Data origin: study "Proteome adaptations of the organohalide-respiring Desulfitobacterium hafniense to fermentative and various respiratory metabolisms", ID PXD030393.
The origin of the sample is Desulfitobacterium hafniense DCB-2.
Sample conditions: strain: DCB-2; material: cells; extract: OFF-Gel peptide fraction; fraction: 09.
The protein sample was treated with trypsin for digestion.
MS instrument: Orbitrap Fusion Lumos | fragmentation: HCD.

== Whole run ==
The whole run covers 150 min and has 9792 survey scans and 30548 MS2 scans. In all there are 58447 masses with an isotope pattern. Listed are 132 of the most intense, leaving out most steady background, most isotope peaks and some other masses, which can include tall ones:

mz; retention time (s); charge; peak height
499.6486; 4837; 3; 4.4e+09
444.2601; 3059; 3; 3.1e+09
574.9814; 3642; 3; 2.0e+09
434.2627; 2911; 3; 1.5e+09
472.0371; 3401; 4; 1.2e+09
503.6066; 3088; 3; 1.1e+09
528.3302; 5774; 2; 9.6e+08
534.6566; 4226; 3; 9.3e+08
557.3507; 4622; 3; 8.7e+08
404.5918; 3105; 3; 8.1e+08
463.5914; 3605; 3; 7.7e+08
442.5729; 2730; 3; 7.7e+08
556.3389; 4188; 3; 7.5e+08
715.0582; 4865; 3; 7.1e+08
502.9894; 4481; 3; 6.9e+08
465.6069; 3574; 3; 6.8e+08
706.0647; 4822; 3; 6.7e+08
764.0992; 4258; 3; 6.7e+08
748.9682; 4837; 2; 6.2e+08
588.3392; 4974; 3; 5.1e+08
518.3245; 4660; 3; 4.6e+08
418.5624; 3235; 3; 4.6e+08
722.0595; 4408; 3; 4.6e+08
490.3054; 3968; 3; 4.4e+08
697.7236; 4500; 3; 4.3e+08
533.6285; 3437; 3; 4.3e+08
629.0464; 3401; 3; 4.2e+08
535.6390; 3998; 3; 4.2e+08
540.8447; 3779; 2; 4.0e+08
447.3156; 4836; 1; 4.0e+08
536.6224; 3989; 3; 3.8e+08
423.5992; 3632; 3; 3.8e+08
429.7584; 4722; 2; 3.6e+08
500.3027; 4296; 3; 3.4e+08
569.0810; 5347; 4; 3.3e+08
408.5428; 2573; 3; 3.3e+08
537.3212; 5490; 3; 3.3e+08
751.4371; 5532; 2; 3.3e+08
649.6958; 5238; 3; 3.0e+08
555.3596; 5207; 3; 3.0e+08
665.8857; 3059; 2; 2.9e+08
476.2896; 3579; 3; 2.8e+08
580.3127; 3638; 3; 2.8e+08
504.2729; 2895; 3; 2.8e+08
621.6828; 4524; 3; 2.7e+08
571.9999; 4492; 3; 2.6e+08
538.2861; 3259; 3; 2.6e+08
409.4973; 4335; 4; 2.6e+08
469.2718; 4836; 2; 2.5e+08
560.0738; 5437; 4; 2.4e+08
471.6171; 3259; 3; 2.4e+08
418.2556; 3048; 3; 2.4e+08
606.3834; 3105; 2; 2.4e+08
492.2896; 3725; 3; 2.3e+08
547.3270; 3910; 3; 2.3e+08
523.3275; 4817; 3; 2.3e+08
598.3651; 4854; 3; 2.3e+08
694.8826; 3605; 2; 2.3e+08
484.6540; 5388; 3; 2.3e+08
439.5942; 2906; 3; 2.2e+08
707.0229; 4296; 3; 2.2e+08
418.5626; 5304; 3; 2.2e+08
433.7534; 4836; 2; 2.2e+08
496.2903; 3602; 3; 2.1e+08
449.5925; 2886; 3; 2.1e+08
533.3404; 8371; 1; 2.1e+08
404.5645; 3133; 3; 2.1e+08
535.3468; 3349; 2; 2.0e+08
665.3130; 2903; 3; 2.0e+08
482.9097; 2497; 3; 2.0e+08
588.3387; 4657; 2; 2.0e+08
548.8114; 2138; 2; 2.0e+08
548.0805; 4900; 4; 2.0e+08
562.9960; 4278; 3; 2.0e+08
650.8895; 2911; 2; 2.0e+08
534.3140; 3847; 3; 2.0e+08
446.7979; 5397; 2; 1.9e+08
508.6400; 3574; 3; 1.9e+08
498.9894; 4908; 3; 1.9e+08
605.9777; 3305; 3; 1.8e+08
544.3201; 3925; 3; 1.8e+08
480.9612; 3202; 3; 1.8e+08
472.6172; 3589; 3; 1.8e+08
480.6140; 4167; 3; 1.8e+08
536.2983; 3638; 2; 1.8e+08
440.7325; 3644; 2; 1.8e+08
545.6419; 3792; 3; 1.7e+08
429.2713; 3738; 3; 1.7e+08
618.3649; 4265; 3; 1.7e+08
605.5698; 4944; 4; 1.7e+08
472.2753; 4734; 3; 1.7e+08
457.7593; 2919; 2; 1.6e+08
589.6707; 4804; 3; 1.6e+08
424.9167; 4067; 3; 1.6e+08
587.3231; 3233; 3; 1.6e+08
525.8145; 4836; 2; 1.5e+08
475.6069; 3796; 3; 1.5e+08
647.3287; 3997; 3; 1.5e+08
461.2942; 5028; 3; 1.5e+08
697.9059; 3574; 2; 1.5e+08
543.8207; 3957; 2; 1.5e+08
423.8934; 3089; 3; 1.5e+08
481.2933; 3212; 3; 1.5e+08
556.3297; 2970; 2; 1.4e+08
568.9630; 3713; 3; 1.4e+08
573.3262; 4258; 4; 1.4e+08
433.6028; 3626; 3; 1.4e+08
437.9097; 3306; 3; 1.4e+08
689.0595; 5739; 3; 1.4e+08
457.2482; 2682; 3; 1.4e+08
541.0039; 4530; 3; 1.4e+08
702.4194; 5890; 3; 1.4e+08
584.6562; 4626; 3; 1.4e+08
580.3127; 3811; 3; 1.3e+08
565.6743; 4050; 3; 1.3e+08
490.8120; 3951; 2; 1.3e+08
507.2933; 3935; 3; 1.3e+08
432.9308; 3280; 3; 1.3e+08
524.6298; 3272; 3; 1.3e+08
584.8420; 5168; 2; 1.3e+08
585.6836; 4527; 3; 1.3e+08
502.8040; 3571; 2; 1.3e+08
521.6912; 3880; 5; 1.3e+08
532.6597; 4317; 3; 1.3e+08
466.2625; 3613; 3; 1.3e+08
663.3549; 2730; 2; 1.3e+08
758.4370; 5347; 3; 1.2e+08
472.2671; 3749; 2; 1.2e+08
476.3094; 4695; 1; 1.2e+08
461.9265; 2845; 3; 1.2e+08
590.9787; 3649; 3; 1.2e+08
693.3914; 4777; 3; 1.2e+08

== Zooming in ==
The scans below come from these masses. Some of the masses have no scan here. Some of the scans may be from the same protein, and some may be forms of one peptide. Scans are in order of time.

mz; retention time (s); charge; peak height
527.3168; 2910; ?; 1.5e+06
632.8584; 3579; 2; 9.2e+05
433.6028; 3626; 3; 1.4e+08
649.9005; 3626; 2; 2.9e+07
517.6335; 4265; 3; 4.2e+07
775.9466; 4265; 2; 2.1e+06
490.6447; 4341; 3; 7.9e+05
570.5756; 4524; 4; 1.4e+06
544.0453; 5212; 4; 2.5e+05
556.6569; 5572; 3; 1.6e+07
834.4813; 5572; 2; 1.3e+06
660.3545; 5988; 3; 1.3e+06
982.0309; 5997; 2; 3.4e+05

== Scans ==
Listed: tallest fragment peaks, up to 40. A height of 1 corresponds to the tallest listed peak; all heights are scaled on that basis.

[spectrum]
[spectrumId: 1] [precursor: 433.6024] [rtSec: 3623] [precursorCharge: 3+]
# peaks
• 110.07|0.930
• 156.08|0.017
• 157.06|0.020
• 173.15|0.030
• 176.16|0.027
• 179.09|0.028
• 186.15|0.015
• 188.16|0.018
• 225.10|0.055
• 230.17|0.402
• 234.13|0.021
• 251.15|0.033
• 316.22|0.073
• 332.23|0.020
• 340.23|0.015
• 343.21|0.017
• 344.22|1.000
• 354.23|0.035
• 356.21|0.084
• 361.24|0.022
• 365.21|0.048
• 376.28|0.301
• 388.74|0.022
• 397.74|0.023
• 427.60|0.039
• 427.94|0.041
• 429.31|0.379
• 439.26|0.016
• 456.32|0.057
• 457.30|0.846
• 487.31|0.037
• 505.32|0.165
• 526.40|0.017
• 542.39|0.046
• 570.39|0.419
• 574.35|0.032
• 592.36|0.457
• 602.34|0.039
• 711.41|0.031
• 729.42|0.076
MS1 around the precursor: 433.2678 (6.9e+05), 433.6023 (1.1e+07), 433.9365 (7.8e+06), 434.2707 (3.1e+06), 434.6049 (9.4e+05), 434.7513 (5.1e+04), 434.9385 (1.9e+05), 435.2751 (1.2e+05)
Rank 1: [TMT6plex]-NILHSEK[TMT6plex] (confidence 99%)
Source protein: FAD-dependent pyridine nucleotide-disulphide oxidoreductase (Dhaf_0851, B8FX28)
Fragment matches: y1 +K[TMT6plex] (376.28), y2 +E (505.32), y3 +S (592.36), y4 +H (729.42), y4 2+ (365.21), b1 +[TMT6plex]-N (344.22), b2 +I (457.30), b3 +L (570.39), b4 2+ +H (354.23), b5 2+ +S (397.74), y2-H2O (487.31), y3-H2O (574.35), y4-H2O (711.41), y4-H2O 2+ (356.21), b5-H2O 2+ (388.74), a1 (316.22), a2 (429.31), a3 (542.39), precursor-H2O 3+ (427.60), internal-HS (225.10), internal-LH (251.15), imm. H (110.07), cleaved tag (230.17), precursor-H2O 3+ isotope (427.94)

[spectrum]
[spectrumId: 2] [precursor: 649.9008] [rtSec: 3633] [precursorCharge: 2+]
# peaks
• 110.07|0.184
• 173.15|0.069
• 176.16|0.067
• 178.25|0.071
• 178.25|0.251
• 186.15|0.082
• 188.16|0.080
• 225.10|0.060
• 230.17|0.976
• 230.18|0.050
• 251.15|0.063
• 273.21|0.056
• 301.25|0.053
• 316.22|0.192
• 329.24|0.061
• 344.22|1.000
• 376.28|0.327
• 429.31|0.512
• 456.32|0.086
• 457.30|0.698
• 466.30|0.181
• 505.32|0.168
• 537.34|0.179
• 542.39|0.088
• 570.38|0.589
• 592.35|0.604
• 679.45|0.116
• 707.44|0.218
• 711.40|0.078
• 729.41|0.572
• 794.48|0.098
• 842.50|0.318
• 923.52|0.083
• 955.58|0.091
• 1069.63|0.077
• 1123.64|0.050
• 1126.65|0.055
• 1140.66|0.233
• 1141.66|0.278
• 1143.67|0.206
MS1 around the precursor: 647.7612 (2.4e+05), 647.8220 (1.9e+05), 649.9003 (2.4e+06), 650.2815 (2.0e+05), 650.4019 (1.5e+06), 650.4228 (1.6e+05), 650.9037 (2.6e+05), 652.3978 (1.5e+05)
Same neutral mass as scan 1, in a different charge state and at about the same time. Shared peaks include scan 1's b1, b2, b3, y1, y2, y3 and y4.
Rank 1: [TMT6plex]-NILHSEK[TMT6plex] (confidence 99%)
Source protein: FAD-dependent pyridine nucleotide-disulphide oxidoreductase (Dhaf_0851, B8FX28)
Fragment matches: y1 +K[TMT6plex] (376.28), y2 +E (505.32), y3 +S (592.35), y4 +H (729.41), y5 +L (842.50), y6 +I (955.58), b1 +[TMT6plex]-N (344.22), b2 +I (457.30), b3 +L (570.38), b4 +H (707.44), b5 +S (794.48), b6 +E (923.52), y4-H2O (711.40), a1 (316.22), a2 (429.31), a3 (542.39), a4 (679.45), internal-HS (225.10), internal-LH (251.15), imm. H (110.07), cleaved tag (230.17)

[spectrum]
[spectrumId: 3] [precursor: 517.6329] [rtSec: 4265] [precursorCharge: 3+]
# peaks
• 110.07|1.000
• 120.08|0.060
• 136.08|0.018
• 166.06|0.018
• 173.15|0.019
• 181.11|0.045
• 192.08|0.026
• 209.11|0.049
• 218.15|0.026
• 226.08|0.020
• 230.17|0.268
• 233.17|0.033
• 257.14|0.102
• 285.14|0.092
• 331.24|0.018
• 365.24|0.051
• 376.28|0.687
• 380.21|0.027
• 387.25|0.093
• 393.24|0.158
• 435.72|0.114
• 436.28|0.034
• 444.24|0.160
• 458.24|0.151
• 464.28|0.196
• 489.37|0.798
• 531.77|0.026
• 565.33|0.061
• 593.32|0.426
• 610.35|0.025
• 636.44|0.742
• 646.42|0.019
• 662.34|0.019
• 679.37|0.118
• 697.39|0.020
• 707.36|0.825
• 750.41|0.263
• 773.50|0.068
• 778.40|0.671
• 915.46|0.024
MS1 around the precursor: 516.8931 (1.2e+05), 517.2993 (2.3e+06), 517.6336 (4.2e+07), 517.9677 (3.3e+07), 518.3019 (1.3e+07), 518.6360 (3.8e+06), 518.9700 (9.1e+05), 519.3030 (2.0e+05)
Rank 1: [TMT6plex]-YAENAHFIK[TMT6plex] (confidence 99%)
Source protein: Tryptophanase (tnaA, Q24Q61)
Fragment matches: y1 +K[TMT6plex] (376.28), y2 +I (489.37), y3 +F (636.44), y4 +H (773.50), y4 2+ (387.25), b1 +[TMT6plex]-Y (393.24), b2 +A (464.28), b3 +E (593.32), b4 +N (707.36), b5 +A (778.40), b6 +H (915.46), b6 2+ (458.24), b7 2+ +F (531.77), a1 (365.24), a2 (436.28), a3 (565.33), a4 (679.37), a5 (750.41), internal-AH-CO (181.11), internal-AH (209.11), internal-HF-CO (257.14), internal-HF (285.14), imm. H (110.07), imm. F (120.08), imm. Y (136.08), cleaved tag (230.17)

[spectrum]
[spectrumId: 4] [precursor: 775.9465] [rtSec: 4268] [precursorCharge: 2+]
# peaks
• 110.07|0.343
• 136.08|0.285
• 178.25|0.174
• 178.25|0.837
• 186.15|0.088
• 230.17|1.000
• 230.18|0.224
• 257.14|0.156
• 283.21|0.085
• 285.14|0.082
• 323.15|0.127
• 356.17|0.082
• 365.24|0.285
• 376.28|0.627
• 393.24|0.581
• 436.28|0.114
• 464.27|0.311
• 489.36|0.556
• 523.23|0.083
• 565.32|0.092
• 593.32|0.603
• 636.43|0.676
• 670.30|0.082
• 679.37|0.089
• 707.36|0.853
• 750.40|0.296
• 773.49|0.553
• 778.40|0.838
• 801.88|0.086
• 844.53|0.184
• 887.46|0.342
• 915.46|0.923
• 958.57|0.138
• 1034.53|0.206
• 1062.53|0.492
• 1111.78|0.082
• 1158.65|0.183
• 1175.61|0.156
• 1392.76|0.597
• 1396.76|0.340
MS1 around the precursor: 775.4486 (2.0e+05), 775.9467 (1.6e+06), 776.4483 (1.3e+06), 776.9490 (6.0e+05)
Same neutral mass as scan 3, at another charge and at about the same time. Shared peaks include that scan's b3, b4, b5, b6, y1, y2, y3 and y4.
Rank 1: [TMT6plex]-YAENAHFIK[TMT6plex] (confidence 99%)
Source protein: Tryptophanase (tnaA, Q24Q61)
Fragment matches: y1 +K[TMT6plex] (376.28), y2 +I (489.36), y3 +F (636.43), y4 +H (773.49), y5 +A (844.53), y6 +N (958.57), y8 +AE (1158.65), b1 +[TMT6plex]-Y (393.24), b2 +A (464.27), b3 +E (593.32), b4 +N (707.36), b5 +A (778.40), b6 +H (915.46), b7 +F (1062.53), b8 +I (1175.61), a1 (365.24), a2 (436.28), a3 (565.32), a4 (679.37), a5 (750.40), a6 (887.46), a7 (1034.53), internal-HF-CO (257.14), internal-HF (285.14), internal-NAH (323.15), internal-AHF (356.17), imm. H (110.07), imm. Y (136.08), cleaved tag (230.17)

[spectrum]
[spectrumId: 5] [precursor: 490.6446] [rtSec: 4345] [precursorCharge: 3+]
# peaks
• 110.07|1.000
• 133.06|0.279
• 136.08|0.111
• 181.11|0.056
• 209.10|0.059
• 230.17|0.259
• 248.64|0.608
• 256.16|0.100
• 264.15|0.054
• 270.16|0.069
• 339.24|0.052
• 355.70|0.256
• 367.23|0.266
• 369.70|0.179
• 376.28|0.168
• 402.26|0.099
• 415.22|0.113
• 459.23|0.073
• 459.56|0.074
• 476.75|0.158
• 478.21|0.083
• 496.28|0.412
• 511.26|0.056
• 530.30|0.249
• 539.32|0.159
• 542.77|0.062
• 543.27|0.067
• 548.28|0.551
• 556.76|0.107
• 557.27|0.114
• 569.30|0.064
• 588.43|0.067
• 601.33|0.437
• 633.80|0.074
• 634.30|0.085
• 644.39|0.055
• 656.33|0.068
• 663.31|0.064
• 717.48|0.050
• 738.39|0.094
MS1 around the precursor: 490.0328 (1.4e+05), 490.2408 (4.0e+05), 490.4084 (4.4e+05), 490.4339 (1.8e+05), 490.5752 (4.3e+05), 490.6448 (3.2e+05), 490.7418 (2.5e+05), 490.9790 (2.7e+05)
Rank 1: [TMT6plex]-ATHLTEVIK[TMT6plex] (confidence 55%)
Source protein: Flagellar biosynthesis protein FlhA (flhA, B8FTQ1), if the peptide is right
Fragment matches: y1 +K[TMT6plex] (376.28), y3 +VI (588.43), y4 +E (717.48), b2 +[TMT6plex]-AT (402.26), b3 +H (539.32), b3 2+ (270.16), imm. H (110.07), cleaved tag (230.17)

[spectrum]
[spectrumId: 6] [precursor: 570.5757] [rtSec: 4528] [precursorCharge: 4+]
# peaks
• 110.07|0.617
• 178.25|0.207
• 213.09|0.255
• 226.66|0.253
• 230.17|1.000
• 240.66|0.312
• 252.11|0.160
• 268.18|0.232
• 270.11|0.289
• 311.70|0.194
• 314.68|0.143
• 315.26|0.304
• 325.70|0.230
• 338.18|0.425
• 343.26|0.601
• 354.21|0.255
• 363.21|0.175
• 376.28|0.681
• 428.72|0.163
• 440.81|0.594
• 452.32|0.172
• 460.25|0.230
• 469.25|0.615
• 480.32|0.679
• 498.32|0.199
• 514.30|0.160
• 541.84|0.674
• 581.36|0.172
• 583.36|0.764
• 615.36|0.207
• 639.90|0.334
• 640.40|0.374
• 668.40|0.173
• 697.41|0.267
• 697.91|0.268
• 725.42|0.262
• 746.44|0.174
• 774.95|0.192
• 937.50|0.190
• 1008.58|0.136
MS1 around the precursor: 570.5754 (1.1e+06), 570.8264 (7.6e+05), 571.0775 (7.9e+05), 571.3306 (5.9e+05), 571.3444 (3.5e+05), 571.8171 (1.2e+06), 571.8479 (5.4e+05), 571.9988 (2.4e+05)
Rank 1: [TMT6plex]-IHTSGPDLM[Oxidation]SDFK[TMT6plex]K[TMT6plex] (confidence 99%)
Source protein: FAD-dependent pyridine nucleotide-disulphide oxidoreductase (Dhaf_0851, B8FX28)
Fragment matches: y1 +K[TMT6plex] (376.28), y3 2+ +FK[TMT6plex] (440.81), y4 2+ +D (498.32), y5 2+ +S (541.84), y6 2+ +M[Oxidation] (615.36), b1 +[TMT6plex]-I (343.26), b2 +H (480.32), b2 2+ (240.66), b3 +T (581.36), b4 +S (668.40), b5 +G (725.42), b5 2+ (363.21), b7 +PD (937.50), b7 2+ (469.25), y6-CH4SO 2+ (583.36), b4-H2O 2+ (325.70), b5-H2O 2+ (354.21), b7-H2O 2+ (460.25), a1 (315.26), a2 (452.32), a4 (640.40), internal-PD (213.09), internal-GPD (270.11), imm. H (110.07), cleaved tag (230.17)

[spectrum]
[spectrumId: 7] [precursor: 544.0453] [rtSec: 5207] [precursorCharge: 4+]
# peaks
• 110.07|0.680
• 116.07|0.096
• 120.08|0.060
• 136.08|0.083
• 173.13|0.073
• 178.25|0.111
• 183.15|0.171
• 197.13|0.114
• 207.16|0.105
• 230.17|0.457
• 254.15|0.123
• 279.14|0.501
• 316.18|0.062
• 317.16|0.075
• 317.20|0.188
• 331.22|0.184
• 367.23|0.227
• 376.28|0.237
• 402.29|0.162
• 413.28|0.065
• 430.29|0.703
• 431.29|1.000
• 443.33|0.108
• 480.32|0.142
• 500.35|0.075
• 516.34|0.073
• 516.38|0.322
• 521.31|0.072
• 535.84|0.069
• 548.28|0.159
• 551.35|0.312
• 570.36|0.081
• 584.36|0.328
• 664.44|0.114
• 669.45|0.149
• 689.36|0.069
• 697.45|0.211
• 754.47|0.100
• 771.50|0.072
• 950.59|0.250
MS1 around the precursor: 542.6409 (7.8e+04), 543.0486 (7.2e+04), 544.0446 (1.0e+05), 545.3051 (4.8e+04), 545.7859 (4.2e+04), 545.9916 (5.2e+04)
Rank 1: no reliable match

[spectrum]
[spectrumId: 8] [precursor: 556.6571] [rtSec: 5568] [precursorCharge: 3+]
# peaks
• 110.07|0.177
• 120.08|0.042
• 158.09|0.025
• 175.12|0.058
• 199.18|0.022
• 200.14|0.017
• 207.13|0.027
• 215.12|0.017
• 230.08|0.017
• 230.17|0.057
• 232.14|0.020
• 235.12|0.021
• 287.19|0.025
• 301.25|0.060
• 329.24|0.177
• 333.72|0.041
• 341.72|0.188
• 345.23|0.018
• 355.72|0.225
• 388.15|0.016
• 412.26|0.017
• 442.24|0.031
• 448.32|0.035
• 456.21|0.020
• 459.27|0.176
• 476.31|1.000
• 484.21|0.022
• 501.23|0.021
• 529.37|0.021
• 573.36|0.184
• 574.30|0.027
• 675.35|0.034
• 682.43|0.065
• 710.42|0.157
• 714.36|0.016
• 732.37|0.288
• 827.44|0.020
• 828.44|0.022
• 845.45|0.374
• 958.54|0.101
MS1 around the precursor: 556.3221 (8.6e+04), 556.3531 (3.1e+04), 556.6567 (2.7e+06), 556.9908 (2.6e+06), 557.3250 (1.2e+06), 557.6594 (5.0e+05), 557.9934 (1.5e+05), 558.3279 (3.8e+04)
Rank 1: [TMT6plex]-VFPHILGTDNLGR (confidence 99%)
Source protein: Binding-protein-dependent transport systems inner membrane component (Dhaf_3019, B8FZY1)
Fragment matches: y1 +R (175.12), y2 +G (232.14), y3 +L (345.23), y4 +N (459.27), y5 +D (574.30), y6 +T (675.35), y7 +G (732.37), y8 +L (845.45), y9 +I (958.54), b1 +[TMT6plex]-V (329.24), b2 +F (476.31), b3 +P (573.36), b4 +H (710.42), b4 2+ (355.72), b5 2+ +I (412.26), y1-NH3 (158.09), y2-NH3 (215.12), y4-NH3 (442.24), y7-H2O (714.36), y8-H2O (827.44), y8-NH3 (828.44), a1 (301.25), a2 (448.32), a4 (682.43), internal-PH-CO (207.13), internal-DN (230.08), internal-PH (235.12), internal-GTDN (388.15), imm. H (110.07), imm. F (120.08), cleaved tag (230.17)

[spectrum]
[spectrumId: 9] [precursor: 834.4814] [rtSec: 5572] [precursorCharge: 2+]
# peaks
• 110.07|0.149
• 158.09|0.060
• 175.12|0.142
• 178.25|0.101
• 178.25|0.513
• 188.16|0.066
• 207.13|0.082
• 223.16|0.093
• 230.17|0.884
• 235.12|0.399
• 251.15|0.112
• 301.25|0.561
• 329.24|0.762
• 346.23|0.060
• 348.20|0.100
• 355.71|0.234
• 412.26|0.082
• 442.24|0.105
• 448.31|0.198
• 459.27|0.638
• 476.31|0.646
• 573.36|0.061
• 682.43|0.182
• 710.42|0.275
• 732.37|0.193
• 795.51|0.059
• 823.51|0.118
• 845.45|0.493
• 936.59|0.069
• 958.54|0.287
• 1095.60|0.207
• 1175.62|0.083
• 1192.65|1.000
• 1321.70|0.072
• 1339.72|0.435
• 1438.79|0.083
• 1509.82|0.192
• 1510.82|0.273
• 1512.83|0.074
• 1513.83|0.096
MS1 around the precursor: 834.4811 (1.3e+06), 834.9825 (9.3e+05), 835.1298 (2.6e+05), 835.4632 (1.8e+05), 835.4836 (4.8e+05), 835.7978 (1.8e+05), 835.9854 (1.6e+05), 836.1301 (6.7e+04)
The same neutral mass as scan 8, at another charge and at about the same time. Shared peaks include scan 8's b2, b3, b4, y1, y4, y7, y8 and y9.
Rank 1: [TMT6plex]-VFPHILGTDNLGR (confidence 99%)
Source protein: Binding-protein-dependent transport systems inner membrane component (Dhaf_3019, B8FZY1)
Fragment matches: y1 +R (175.12), y4 +NLG (459.27), y7 +GTD (732.37), y8 +L (845.45), y9 +I (958.54), y10 +H (1095.60), y11 +P (1192.65), y12 +F (1339.72), b1 +[TMT6plex]-V (329.24), b2 +F (476.31), b3 +P (573.36), b4 +H (710.42), b5 +I (823.51), b6 +L (936.59), y1-NH3 (158.09), y4-NH3 (442.24), y11-NH3 (1175.62), y12-H2O (1321.70), a1 (301.25), a2 (448.31), a4 (682.43), a5 (795.51), internal-PH-CO (207.13), internal-HI-CO (223.16), internal-PH (235.12), internal-HI (251.15), internal-PHI (348.20), imm. H (110.07), cleaved tag (230.17)

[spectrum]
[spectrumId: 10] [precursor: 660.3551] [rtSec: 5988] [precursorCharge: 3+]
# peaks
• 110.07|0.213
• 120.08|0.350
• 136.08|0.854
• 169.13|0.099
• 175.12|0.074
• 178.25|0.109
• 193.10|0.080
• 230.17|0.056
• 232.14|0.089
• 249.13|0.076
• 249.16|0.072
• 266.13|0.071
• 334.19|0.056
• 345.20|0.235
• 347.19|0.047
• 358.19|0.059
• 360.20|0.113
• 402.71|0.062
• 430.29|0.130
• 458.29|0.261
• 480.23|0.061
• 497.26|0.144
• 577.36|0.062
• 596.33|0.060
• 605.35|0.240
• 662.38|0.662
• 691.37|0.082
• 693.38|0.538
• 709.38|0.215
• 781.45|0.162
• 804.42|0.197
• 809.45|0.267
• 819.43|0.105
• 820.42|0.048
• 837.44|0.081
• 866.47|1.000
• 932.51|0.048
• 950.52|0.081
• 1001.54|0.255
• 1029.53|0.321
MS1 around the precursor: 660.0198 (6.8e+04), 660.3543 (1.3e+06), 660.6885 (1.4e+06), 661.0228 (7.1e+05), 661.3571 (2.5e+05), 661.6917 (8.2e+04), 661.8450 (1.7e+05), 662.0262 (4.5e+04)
Rank 1: [TMT6plex]-DIFGFGYIQP[Oxidation]VHQGR (confidence 65%)
Source protein: Tryptophanase (tnaA, Q24Q61), if the peptide is right
Fragment matches: y1 +R (175.12), y2 +G (232.14), y3 +Q (360.20), y4 +H (497.26), y4 2+ (249.13), y5 +V (596.33), y6 +P[Oxidation] (709.38), y7 +Q (837.44), y8 +I (950.52), b1 +[TMT6plex]-D (345.20), b2 +I (458.29), b3 +F (605.35), b4 +G (662.38), b5 +F (809.45), b6 +G (866.47), b7 +Y (1029.53), y4-NH3 (480.23), a2 (430.29), a3 (577.36), a5 (781.45), a7 (1001.54), internal-HQ (266.13), imm. H (110.07), imm. F (120.08), imm. Y (136.08), cleaved tag (230.17)

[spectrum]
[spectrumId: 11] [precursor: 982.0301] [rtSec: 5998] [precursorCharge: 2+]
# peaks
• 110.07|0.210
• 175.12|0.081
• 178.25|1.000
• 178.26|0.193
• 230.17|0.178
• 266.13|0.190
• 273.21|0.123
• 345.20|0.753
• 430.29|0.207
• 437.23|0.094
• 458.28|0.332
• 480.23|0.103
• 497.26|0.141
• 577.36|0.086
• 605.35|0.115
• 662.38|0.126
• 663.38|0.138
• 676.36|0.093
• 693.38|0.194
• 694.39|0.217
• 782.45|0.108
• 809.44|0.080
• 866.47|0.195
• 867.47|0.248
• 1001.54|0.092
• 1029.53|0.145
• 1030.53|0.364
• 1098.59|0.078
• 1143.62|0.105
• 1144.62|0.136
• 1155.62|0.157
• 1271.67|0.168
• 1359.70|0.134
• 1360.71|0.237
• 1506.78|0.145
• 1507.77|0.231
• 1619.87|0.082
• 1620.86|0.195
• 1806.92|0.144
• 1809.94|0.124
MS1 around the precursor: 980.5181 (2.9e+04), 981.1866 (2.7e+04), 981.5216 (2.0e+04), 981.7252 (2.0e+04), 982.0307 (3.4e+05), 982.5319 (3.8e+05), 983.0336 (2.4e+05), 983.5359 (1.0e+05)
Rank 1: [TMT6plex]-DIFGFGYIQPVHQGR (confidence 99%)
Source protein: Tryptophanase (tnaA, Q24Q61)
Fragment matches: y1 +R (175.12), y4 +HQG (497.26), y6 +PV (693.38), b1 +[TMT6plex]-D (345.20), b2 +I (458.28), b3 +F (605.35), b4 +G (662.38), b5 +F (809.44), b6 +G (866.47), b7 +Y (1029.53), y4-NH3 (480.23), y6-NH3 (676.36), a2 (430.29), a3 (577.36), a7 (1001.54), imm. H (110.07), cleaved tag (230.17)

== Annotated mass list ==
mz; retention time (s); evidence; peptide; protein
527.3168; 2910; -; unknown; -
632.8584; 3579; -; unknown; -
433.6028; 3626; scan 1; [TMT6plex]-NILHSEK[TMT6plex]; FAD-dependent pyridine nucleotide-disulphide oxidoreductase (B8FX28)
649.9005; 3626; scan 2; [TMT6plex]-NILHSEK[TMT6plex]; FAD-dependent pyridine nucleotide-disulphide oxidoreductase (B8FX28)
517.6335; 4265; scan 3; [TMT6plex]-YAENAHFIK[TMT6plex]; tnaA
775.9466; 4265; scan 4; [TMT6plex]-YAENAHFIK[TMT6plex]; tnaA
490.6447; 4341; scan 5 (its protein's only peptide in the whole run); [TMT6plex]-ATHLTEVIK[TMT6plex] (uncertain); flhA, if the peptide is right (rests on one peptide)
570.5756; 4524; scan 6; [TMT6plex]-IHTSGPDLM[Oxidation]SDFK[TMT6plex]K[TMT6plex]; FAD-dependent pyridine nucleotide-disulphide oxidoreductase (B8FX28)
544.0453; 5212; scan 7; unknown; -
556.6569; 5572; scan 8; [TMT6plex]-VFPHILGTDNLGR; Binding-protein-dependent transport systems inner membrane component (B8FZY1)
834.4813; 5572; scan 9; [TMT6plex]-VFPHILGTDNLGR; Binding-protein-dependent transport systems inner membrane component (B8FZY1)
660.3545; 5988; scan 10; [TMT6plex]-DIFGFGYIQP[Oxidation]VHQGR (uncertain); tnaA, if the peptide is right
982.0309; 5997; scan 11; [TMT6plex]-DIFGFGYIQPVHQGR; tnaA

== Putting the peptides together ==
- Scans 1, 2 and 6: 2 peptides of FAD-dependent pyridine nucleotide-disulphide oxidoreductase (Dhaf_0851, B8FX28). These scans cover residues 55-68 and 315-321 of its 406 residues.
- Scans 3, 4 and 11: 2 peptides of Tryptophanase (tnaA, Q24Q61). These scans cover residues 93-107 and 225-233 of its 467 residues. Scan 10 may belong here too.